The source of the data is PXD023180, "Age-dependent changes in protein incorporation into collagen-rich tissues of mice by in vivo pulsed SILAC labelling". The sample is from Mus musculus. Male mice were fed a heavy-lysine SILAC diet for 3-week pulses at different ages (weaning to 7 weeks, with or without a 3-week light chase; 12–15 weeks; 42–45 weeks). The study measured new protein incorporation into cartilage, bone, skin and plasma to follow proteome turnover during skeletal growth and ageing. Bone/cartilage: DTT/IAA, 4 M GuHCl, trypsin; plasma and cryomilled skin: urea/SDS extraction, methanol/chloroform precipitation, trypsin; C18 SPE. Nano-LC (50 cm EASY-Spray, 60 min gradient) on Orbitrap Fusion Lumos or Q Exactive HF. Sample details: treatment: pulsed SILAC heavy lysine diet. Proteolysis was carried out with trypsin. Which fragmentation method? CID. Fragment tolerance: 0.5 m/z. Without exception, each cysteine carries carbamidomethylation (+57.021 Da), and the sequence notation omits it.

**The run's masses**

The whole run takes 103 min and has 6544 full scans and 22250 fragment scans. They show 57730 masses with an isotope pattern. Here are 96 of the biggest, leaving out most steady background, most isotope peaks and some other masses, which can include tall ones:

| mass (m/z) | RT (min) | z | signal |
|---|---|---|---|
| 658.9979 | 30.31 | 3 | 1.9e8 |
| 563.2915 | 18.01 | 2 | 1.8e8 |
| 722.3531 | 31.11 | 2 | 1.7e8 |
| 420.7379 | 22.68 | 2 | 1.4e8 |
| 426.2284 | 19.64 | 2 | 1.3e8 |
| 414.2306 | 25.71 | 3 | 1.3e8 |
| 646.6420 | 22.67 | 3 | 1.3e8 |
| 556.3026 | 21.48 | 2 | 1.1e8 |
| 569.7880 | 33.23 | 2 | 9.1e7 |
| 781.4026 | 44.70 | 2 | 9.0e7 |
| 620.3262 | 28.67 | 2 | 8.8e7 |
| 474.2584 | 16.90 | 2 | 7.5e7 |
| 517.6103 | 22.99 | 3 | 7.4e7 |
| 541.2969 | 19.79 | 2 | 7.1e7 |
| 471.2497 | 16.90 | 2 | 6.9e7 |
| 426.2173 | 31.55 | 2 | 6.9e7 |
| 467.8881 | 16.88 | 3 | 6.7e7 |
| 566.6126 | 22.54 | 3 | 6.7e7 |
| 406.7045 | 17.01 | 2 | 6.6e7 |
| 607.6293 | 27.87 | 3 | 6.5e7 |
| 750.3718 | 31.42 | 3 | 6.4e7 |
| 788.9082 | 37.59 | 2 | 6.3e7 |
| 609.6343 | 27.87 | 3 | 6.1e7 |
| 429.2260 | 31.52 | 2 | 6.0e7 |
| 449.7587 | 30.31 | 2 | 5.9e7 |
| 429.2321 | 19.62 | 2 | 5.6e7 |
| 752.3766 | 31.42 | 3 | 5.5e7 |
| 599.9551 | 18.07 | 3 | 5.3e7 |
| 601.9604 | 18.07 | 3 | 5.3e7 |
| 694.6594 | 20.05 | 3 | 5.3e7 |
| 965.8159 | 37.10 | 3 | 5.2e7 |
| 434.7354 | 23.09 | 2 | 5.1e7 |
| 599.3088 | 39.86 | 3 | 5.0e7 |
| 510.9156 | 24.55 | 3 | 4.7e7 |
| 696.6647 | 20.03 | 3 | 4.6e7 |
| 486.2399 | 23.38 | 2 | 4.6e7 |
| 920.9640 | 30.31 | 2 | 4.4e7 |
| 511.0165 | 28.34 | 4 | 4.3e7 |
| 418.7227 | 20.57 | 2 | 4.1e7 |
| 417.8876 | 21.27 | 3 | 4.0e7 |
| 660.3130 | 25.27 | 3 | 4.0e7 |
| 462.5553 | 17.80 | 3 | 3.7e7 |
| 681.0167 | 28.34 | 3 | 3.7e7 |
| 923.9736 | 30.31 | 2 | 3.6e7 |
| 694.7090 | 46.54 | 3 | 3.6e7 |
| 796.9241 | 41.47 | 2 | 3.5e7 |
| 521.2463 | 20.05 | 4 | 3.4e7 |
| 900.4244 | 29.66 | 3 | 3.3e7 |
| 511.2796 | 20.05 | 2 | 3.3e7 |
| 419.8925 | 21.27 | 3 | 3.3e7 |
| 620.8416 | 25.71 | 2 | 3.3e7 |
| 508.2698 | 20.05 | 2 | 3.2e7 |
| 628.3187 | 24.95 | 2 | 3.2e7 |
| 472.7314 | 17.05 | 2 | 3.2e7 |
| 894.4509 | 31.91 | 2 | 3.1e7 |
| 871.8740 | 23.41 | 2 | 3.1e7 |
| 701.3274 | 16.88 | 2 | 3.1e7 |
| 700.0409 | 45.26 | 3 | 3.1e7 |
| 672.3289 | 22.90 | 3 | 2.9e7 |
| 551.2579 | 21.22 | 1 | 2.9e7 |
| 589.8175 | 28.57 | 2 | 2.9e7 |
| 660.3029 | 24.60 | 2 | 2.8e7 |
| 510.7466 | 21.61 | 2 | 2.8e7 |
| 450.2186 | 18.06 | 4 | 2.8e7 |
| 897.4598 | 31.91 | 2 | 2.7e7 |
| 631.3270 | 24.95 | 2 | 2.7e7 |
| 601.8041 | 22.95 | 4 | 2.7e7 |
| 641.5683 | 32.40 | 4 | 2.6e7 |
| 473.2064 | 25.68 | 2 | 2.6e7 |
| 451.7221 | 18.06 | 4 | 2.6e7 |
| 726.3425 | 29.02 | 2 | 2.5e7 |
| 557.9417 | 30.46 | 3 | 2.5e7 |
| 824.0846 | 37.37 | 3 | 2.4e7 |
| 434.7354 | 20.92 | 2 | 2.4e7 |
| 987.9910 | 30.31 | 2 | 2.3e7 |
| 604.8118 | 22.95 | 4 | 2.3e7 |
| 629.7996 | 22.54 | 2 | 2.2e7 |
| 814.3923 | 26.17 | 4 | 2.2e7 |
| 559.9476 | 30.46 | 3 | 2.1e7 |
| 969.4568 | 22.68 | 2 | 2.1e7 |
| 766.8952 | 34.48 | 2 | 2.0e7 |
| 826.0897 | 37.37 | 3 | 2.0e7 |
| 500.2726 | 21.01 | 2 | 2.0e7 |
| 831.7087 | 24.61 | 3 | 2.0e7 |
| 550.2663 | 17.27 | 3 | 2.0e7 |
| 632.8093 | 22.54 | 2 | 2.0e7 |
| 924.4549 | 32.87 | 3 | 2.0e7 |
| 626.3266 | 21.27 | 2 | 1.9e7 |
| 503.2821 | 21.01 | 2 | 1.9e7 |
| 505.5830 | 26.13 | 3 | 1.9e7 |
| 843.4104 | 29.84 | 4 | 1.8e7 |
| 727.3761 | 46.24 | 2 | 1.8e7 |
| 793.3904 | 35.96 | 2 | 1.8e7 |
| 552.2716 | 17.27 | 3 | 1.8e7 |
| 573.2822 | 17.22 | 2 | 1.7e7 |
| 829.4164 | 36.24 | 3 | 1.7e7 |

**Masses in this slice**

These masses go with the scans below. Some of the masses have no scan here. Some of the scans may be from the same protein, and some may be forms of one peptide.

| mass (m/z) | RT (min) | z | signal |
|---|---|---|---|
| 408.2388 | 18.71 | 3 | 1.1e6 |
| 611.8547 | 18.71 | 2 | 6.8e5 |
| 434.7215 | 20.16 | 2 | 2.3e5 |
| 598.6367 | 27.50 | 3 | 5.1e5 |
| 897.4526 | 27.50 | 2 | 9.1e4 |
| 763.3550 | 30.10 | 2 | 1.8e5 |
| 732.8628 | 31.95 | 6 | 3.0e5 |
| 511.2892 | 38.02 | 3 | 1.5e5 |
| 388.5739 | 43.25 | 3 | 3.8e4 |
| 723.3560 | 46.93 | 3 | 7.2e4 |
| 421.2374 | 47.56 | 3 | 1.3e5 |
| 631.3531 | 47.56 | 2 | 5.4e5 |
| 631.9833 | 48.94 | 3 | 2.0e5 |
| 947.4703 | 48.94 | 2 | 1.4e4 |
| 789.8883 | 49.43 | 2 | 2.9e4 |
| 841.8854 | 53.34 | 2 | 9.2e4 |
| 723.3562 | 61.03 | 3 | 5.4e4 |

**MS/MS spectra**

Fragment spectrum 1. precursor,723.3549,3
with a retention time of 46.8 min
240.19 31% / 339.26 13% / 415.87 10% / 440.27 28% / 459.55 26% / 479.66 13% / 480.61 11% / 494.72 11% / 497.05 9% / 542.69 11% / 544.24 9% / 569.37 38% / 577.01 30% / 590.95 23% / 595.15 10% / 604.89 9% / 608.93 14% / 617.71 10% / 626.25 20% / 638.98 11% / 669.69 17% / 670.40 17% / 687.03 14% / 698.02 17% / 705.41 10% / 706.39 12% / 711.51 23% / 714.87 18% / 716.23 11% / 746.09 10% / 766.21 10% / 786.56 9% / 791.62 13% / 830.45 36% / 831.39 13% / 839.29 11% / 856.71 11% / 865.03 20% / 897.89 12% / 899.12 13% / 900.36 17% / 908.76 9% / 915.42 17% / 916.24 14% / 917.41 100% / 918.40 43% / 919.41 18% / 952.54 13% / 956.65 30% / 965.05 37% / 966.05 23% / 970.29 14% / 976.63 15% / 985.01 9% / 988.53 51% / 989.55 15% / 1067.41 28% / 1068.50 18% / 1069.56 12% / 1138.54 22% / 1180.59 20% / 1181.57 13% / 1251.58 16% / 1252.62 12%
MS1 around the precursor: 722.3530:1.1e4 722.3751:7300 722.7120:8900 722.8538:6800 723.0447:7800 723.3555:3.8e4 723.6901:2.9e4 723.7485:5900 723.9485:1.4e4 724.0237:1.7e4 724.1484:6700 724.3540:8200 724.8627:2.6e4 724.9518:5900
Assignments: y2 (240.19), y3 (339.26), y4 (440.27), y5 (569.37), y6 (716.23), y7 (830.45), y7²⁺ (415.87), y8 (917.41), y9 (988.53), y9²⁺ (494.72), y11²⁺ (608.93), y17²⁺ (976.63), b8 (952.54), b10 (1180.59), b10²⁺ (590.95), b11 (1251.58), b11²⁺ (626.25), b15²⁺ (865.03), b16²⁺ (915.42), b17²⁺ (965.05), b6-H2O (706.39), y7 iso1 (831.39), y8 iso1 (918.40), y9 iso1 (989.55), b10 iso1 (1181.57), b11 iso1 (1252.62)
Best match: SELK[Label:13C(6)]MEIDDLASNM[Oxidation]ETVSK[Label:13C(6)] - very strong, 99%
Protein: Myosin-4 (Myh4, Q5SX39)

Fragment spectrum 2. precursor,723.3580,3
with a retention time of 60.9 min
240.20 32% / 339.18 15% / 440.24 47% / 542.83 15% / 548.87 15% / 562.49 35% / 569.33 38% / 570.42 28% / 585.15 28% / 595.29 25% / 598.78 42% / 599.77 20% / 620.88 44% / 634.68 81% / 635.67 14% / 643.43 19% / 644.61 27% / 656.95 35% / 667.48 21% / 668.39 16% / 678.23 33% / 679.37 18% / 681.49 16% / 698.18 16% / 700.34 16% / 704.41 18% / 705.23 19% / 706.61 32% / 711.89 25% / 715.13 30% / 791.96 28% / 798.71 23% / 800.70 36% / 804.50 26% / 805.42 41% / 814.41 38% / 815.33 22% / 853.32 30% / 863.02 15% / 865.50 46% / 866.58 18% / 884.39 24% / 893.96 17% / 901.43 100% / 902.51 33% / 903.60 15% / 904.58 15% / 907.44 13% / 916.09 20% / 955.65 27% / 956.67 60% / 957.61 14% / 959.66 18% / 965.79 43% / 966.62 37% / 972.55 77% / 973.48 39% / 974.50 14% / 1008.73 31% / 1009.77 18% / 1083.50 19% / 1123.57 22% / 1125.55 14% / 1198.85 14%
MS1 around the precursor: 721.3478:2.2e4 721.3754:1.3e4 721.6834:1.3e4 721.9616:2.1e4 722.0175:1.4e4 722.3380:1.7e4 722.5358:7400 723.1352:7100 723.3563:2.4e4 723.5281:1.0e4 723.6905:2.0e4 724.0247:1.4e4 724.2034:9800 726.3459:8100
Same precursor as scan 1, but 14 min later. A modification may sit on another residue here, which would move the fragments between the two sites. Shared peaks include scan 1's y2, y3, y4 and y5.
Assignments: y2 (240.20), y3 (339.18), y4 (440.24), y5 (569.33), y6 (700.34), y7 (814.41), y8 (901.43), y9 (972.55), y13²⁺ (715.13), b9 (1083.50), b10²⁺ (598.78), b11²⁺ (634.68), b12²⁺ (678.23), b14²⁺ (800.70), b18²⁺ (1008.73), y8-NH3 (884.39), b7 or y15²⁺ (853.32), y7 iso1 (815.33), y8 iso1 (902.51), y9 iso1 (973.48)
Best match: SELK[Label:13C(6)]M[Oxidation]EIDDLASNMETVSK[Label:13C(6)] - very strong, 99%
Protein: Myosin-4 (Myh4, Q5SX39)

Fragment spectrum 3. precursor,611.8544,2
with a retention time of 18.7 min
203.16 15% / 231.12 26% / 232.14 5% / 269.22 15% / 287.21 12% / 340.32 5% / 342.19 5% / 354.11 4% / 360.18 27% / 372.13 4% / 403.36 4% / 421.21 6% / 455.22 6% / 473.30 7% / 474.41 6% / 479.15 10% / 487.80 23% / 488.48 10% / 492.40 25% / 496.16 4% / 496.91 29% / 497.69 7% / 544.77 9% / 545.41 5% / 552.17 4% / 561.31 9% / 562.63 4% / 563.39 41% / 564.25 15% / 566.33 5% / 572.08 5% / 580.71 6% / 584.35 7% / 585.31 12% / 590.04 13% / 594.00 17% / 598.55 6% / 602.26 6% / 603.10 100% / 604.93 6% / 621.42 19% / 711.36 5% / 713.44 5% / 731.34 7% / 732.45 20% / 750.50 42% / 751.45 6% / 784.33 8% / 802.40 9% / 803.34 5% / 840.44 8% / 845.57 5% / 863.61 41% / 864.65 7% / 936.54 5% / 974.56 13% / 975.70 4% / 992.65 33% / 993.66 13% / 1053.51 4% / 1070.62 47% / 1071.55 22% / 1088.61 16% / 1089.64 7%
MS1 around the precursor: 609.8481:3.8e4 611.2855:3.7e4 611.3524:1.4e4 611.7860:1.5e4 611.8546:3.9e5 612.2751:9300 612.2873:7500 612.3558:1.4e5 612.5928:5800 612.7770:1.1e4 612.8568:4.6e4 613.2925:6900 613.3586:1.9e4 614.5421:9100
Assignments: y2 (287.21), y4 (492.40), y5 (621.42), y6 (750.50), y7 (863.61), y8 (992.65), y8²⁺ (496.91), y9²⁺ (561.31), b2 (231.12), b3 (360.18), b4 (473.30), b5 (602.26), b6 (731.34), b7 (802.40), b8 (936.54), b9 (1070.62), y2-H2O (269.22), y3-H2O (403.36), y6-H2O (732.45), y7-H2O (845.57), y8-H2O (974.56), y8-H2O²⁺ (487.80), b3-H2O (342.19), b4-H2O (455.22), b5-H2O (584.35), b6-H2O (713.44), b7-H2O (784.33), b9-NH3 (1053.51), a2 (203.16), prec-H2O²⁺ (603.10), y6 iso1 (751.45), b7 iso1 (803.34), y7 iso1 (864.65), y8 iso1 (993.66), b9 iso1 (1071.55)
Best match: TEELEEAK[Label:13C(6)]K[Label:13C(6)]K[Label:13C(6)] - very strong, 99%
Protein: Myosin-4 (Myh4, Q5SX39) (or a close relative)

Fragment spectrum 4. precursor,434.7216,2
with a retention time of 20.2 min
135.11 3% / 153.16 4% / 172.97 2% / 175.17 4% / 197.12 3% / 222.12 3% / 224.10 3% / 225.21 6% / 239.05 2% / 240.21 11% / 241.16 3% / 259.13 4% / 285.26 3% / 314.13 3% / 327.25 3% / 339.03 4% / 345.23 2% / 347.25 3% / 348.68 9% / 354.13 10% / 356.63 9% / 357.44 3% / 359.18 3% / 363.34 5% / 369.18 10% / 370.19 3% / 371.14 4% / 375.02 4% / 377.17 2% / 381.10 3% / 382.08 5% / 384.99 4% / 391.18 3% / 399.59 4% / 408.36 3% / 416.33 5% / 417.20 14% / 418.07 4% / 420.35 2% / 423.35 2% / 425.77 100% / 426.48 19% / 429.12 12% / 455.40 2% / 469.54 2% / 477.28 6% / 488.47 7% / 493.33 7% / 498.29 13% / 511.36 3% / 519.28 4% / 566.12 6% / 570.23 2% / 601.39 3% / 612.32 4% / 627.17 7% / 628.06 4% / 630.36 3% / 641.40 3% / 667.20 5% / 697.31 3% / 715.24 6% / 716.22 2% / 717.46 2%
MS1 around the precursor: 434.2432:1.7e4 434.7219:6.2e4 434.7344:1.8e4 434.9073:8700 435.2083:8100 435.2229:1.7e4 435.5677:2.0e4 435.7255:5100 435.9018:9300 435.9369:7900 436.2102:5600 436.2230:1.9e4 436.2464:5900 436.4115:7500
Assignments: y1 (153.16), y2 (240.21), y3 (369.18), y4 (498.29), b3 (371.14), b2-H2O (224.10), b2-NH3 (225.21), b3-NH3 (354.13), b5-NH3 (612.32), prec-H2O²⁺ (425.77), y3 iso1 (370.19)
Best match: QLEEESK[Label:13C(6)] - very strong, 99%
Protein: Myosin-4 (Myh4, Q5SX39) (or a close relative)

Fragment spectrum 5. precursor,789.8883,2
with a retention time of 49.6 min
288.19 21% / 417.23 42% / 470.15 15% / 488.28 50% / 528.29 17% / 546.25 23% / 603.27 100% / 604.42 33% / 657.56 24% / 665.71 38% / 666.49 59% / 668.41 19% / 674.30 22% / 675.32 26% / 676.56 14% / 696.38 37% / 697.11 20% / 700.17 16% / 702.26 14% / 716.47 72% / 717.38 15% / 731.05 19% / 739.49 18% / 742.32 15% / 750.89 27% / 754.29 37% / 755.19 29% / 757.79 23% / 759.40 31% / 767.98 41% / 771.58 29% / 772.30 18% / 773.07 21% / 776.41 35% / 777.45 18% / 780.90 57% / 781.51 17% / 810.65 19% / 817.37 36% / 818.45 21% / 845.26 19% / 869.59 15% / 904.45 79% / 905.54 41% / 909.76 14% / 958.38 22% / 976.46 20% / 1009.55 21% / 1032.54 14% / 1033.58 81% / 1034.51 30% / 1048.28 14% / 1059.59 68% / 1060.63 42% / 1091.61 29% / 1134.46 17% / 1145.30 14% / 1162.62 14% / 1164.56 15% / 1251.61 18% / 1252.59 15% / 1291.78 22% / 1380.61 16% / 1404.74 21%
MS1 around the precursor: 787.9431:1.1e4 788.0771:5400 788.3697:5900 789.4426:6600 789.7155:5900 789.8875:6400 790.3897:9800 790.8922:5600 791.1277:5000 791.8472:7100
Assignments: y2 (288.19), y3 (417.23), y4 (488.28), y5 (603.27), y6 (716.47), y7 (817.37), y8 (904.45), y9 (1033.58), y10 (1164.56), y11 (1251.61), y12 (1380.61), b5 (546.25), b6 (675.32), b9 (976.46), b10 (1091.61), b11 (1162.62), b13 (1404.74), b5-H2O (528.29), b9-H2O (958.38), prec-H2O²⁺ (780.90), y5 iso1 (604.42), y6 iso1 (717.38), y7 iso1 (818.45), y8 iso1 (905.54), y9 iso1 (1034.51), y11 iso1 (1252.59)
Best match: VVESMQ[Deamidated]STLDAEIR - very strong, 98%
Protein: Myosin-4 (Myh4, Q5SX39) (or a close relative)

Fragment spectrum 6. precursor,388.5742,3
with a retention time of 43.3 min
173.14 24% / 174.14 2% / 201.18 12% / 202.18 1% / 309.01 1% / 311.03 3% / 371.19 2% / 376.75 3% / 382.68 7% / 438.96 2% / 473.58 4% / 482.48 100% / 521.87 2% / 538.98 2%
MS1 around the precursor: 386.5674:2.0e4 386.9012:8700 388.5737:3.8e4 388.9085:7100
Assignments: y8²⁺ (482.48), b2 (201.18), b4-H2O (371.19), a2 (173.14), prec-H2O³⁺ (382.68)
Best match: SLSTELFK[Label:13C(6)]VK[Label:13C(6)] - moderate, 80%
Protein: Myosin-4 (Myh4, Q5SX39), if the peptide is right

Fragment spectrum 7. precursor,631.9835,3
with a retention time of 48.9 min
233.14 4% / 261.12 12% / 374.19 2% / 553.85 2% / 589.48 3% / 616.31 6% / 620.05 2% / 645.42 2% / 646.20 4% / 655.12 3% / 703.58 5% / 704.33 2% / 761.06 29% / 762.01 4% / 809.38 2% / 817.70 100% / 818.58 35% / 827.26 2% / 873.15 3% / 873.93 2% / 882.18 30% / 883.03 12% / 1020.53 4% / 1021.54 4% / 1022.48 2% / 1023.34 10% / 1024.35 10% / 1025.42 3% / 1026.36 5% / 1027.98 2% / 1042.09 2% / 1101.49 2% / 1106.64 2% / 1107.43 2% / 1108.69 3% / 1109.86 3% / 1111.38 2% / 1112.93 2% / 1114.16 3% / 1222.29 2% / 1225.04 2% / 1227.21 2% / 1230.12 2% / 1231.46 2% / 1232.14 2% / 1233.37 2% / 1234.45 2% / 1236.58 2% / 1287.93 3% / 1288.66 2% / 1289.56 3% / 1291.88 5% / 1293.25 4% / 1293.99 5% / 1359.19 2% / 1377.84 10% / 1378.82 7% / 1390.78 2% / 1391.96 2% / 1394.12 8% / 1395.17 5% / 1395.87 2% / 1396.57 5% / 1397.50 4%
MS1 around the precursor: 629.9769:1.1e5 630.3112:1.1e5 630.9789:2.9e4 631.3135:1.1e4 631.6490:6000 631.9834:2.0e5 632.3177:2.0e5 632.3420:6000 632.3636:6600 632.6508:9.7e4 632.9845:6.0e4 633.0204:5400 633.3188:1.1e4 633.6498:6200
Assignments: y10 (1106.64), y11²⁺ (589.48), y12²⁺ (646.20), y13²⁺ (703.58), y14²⁺ (761.06), y15²⁺ (817.70), y16²⁺ (882.18), b2 (261.12), b3 (374.19), b11-H2O²⁺ (616.31), a2 (233.14)
Best match: MEIDDLASNMETVSK[Label:13C(6)]AK[Label:13C(6)] - very strong, 99%
Protein: Myosin-4 (Myh4, Q5SX39)

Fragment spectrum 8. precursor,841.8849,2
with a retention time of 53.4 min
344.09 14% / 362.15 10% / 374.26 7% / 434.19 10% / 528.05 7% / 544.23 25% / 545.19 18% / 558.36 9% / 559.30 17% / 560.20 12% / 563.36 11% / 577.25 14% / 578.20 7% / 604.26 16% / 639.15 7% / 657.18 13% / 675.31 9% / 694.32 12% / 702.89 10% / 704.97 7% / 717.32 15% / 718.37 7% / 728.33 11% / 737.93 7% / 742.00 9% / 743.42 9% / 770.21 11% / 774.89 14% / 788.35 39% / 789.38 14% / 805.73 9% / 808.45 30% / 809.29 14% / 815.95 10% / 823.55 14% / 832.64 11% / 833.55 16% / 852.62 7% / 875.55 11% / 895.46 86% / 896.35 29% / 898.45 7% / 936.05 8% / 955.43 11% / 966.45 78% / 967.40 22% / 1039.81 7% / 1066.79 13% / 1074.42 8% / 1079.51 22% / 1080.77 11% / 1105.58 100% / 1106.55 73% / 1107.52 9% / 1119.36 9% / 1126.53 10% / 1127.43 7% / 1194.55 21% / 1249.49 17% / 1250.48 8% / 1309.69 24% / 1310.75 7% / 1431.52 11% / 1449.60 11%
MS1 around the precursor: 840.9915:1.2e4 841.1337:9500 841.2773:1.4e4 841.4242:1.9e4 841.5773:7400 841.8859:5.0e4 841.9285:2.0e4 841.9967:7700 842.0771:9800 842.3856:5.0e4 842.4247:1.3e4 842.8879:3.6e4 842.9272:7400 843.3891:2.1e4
Assignments: y4 (434.19), y5 (563.36), y6 (694.32), y7 (808.45), y8 (895.46), y9 (966.45), y10 (1079.51), y11 (1194.55), y12 (1309.69), b3 (374.26), b5 (604.26), b6 (717.32), b7 (788.35), b11 (1249.49), b13 (1449.60), b13-H2O (1431.52), b6 iso1 (718.37), b7 iso1 (789.38), y7 iso1 (809.29), y8 iso1 (896.35), y9 iso1 (967.40), b11 iso1 (1250.48), y12 iso1 (1310.75)
Best match: MEIDDLASNMETVSK - very strong, 99%
Protein: Myosin-4 (Myh4, Q5SX39)

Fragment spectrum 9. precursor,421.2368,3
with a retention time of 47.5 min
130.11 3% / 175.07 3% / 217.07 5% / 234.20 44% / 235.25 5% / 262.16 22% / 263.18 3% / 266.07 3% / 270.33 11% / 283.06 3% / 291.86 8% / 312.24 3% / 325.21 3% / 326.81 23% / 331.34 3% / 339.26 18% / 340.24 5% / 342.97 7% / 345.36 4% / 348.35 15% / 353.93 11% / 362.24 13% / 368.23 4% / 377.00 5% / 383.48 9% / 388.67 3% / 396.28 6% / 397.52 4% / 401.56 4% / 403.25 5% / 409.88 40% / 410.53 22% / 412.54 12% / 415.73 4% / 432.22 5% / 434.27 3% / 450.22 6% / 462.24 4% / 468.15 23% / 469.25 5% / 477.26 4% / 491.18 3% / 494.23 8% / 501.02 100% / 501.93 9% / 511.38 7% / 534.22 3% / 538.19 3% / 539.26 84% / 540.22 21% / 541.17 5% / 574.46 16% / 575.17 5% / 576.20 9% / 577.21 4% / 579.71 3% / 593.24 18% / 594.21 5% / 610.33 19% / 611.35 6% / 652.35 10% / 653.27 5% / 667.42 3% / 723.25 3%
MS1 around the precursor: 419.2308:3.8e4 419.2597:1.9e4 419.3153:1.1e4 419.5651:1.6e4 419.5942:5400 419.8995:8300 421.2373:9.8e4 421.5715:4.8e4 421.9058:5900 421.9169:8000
Assignments: y2 (339.26), y3 (468.15), y4 (539.26), y4²⁺ (270.33), y5 (652.35), y5²⁺ (326.81), y8²⁺ (501.02), y9²⁺ (574.46), y9³⁺ (383.48), b2 (262.16), b4 (511.38), b5 (610.33), b6²⁺ (362.24), b8²⁺ (462.24), y3-H2O (450.22), b4-NH3 (494.23), a2 (234.20), y3 iso1 (469.25), y4 iso1 (540.22), b5 iso1 (611.35), y5 iso1 (653.27)
Best match: NFDK[Label:13C(6)]VLAEWK[Label:13C(6)] - very strong, 99%
Protein: Myosin-4 (Myh4, Q5SX39) (or a close relative)

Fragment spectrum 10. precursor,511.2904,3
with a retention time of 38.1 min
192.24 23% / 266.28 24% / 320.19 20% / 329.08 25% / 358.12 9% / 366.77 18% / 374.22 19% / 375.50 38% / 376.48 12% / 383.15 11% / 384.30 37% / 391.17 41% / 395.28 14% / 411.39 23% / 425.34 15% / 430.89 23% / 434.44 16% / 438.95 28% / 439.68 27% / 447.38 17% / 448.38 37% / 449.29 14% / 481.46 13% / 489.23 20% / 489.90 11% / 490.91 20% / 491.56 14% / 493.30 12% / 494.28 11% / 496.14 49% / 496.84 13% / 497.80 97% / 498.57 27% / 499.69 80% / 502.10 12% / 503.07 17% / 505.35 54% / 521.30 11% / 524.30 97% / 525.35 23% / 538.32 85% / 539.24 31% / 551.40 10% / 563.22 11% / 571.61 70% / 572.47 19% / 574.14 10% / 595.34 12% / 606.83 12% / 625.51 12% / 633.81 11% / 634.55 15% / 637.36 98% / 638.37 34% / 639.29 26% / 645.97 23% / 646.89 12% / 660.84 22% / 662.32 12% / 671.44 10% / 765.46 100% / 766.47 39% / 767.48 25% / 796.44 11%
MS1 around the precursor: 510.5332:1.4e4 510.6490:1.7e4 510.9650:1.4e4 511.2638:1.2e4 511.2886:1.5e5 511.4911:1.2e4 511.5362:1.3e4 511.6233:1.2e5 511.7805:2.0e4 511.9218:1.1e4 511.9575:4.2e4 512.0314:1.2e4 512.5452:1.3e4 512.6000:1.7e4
Assignments: y2 (266.28), y3 (395.28), y4 (524.30), y5 (637.36), y6 (765.46), y6²⁺ (383.15), y7²⁺ (447.38), y8²⁺ (497.80), y9²⁺ (571.61), y10²⁺ (606.83), b2 (192.24), b4 (391.17), b5 (538.32), b7²⁺ (384.30), b8²⁺ (448.38), b11²⁺ (633.81), b5-NH3 (521.30), b3 or b6²⁺ (320.19), y4 iso1 (525.35), b5 iso1 (539.24), y5 iso1 (638.37), y6 iso1 (766.47)
Best match: GK[Label:13C(6)]QAFTQQIEELK[Label:13C(6)] - very strong, 99%
Protein: Myosin-4 (Myh4, Q5SX39) (or a close relative)

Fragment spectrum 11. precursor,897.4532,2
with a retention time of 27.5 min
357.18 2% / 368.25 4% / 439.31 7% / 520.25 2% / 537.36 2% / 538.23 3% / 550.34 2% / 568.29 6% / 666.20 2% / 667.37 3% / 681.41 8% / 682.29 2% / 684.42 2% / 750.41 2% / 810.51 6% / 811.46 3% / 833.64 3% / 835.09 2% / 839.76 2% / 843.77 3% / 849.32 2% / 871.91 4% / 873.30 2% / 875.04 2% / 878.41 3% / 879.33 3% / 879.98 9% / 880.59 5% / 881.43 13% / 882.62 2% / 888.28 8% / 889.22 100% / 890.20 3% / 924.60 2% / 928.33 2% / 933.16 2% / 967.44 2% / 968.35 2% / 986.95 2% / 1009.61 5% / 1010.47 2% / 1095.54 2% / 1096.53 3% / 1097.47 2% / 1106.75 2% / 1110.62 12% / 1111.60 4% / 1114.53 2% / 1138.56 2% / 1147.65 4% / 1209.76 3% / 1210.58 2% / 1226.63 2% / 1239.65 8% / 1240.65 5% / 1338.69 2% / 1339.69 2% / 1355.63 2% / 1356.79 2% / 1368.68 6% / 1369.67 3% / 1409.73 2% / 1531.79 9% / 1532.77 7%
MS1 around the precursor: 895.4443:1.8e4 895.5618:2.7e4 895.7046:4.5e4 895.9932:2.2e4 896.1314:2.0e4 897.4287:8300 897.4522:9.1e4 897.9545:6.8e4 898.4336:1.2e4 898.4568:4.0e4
Assignments: y3 (368.25), y4 (439.31), y5 (568.29), y6 (681.41), y7 (810.51), y8 (881.43), y9 (1009.61), y10 (1110.62), y11 (1239.65), y12 (1368.68), y13 (1531.79), y14²⁺ (833.64), b10 (1226.63), b11 (1355.63), b4-NH3 (538.23), b5-NH3 (667.37), b8-NH3 (967.44), b9-H2O (1095.54), b9-NH3 (1096.53), b11-NH3 (1338.69), b12-NH3 (1409.73), prec-H2O²⁺ (888.28), y6 iso1 (682.29), y7 iso1 (811.46), y8 iso1 (882.62), y9 iso1 (1010.47), b9-NH3 iso1 (1097.47), y10 iso1 (1111.60), y11 iso1 (1240.65), b11-NH3 iso1 (1339.69), b11 iso1 (1356.79), y12 iso1 (1369.67), y13 iso1 (1532.77)
Best match: QK[Label:13C(6)]YEETQAELEASQK[Label:13C(6)] - very strong, 99%
Protein: Myosin-4 (Myh4, Q5SX39)

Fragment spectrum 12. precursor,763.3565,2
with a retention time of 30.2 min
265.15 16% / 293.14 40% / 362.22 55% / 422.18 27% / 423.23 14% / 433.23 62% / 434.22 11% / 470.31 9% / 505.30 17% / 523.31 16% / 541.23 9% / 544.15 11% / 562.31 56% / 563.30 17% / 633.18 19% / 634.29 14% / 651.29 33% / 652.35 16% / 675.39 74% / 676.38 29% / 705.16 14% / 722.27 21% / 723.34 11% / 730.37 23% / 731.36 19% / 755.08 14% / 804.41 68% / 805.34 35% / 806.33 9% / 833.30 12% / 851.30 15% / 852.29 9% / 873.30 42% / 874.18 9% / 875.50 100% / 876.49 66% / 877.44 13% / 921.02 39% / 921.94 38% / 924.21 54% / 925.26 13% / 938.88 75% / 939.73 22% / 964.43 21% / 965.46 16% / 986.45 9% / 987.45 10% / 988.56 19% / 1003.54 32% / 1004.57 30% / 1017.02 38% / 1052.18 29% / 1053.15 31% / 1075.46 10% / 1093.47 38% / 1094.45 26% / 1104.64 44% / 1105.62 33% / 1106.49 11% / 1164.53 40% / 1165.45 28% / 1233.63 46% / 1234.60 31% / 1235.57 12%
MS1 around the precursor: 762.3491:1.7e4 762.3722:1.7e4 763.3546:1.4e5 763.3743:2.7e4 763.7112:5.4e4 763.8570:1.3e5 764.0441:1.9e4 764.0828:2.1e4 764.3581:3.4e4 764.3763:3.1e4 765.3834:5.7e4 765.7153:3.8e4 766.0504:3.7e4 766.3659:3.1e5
Assignments: y3 (362.22), y4 (433.23), y5 (562.31), y6 (675.39), y7 (804.41), y8 (875.50), y9 (1003.54), y10 (1104.64), y11 (1233.63), b2 (293.14), b3 (422.18), b4 (523.31), b5 (651.29), b6 (722.27), b7 (851.30), b8 (964.43), b9 (1093.47), b10 (1164.53), y9-NH3 (986.45), b4-H2O (505.30), b5-H2O (633.18), b7-H2O (833.30), b9-H2O (1075.46), a2 (265.15), y4 iso1 (434.22), y5 iso1 (563.30), b5 iso1 (652.35), y6 iso1 (676.38), b6 iso1 (723.34), y7 iso1 (805.34), b7 iso1 (852.29), y8 iso1 (876.49), b8 iso1 (965.46), b9 iso1 (1094.45), y10 iso1 (1105.62), b10 iso1 (1165.45), y11 iso1 (1234.60)
Best match: YEETQAELEASQK - very strong, 99%
Protein: Myosin-4 (Myh4, Q5SX39)

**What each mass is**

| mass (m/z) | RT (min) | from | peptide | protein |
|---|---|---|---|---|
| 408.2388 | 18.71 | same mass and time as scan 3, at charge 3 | TEELEEAK[Label:13C(6)]K[Label:13C(6)]K[Label:13C(6)] | Myh4 (or a close relative) |
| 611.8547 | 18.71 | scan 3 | TEELEEAK[Label:13C(6)]K[Label:13C(6)]K[Label:13C(6)] | Myh4 (or a close relative) |
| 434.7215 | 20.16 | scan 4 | QLEEESK[Label:13C(6)] | Myh4 (or a close relative) |
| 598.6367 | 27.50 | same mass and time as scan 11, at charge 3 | QK[Label:13C(6)]YEETQAELEASQK[Label:13C(6)] | Myh4 |
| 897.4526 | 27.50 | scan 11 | QK[Label:13C(6)]YEETQAELEASQK[Label:13C(6)] | Myh4 |
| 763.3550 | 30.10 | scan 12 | YEETQAELEASQK | Myh4 |
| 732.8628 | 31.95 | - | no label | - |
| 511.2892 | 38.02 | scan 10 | GK[Label:13C(6)]QAFTQQIEELK[Label:13C(6)] | Myh4 (or a close relative) |
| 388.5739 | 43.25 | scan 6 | SLSTELFK[Label:13C(6)]VK[Label:13C(6)] (uncertain) | Myh4, if the peptide is right |
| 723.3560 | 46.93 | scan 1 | SELK[Label:13C(6)]MEIDDLASNM[Oxidation]ETVSK[Label:13C(6)] | Myh4 |
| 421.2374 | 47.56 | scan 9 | NFDK[Label:13C(6)]VLAEWK[Label:13C(6)] | Myh4 (or a close relative) |
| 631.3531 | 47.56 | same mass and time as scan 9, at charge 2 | NFDK[Label:13C(6)]VLAEWK[Label:13C(6)] | Myh4 (or a close relative) |
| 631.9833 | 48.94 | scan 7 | MEIDDLASNMETVSK[Label:13C(6)]AK[Label:13C(6)] | Myh4 |
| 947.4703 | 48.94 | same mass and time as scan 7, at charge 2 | MEIDDLASNMETVSK[Label:13C(6)]AK[Label:13C(6)] | Myh4 |
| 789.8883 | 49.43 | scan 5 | VVESMQ[Deamidated]STLDAEIR | Myh4 (or a close relative) |
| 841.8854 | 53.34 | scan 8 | MEIDDLASNMETVSK | Myh4 |
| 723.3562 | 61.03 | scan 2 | SELK[Label:13C(6)]M[Oxidation]EIDDLASNMETVSK[Label:13C(6)] | Myh4 |

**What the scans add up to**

- Scans 1, 2, 3, 4, 5, 7, 8, 9, 10, 11 and 12: 10 peptides of Myosin-4 (Myh4, Q5SX39). These scans cover residues 1226-1246, 1308-1320, 1322-1328, 1387-1396, 1452-1476 and 1597-1610 of its 1939 residues. 5 of the peptides could also come from a close relative. Scan 6 may belong here too.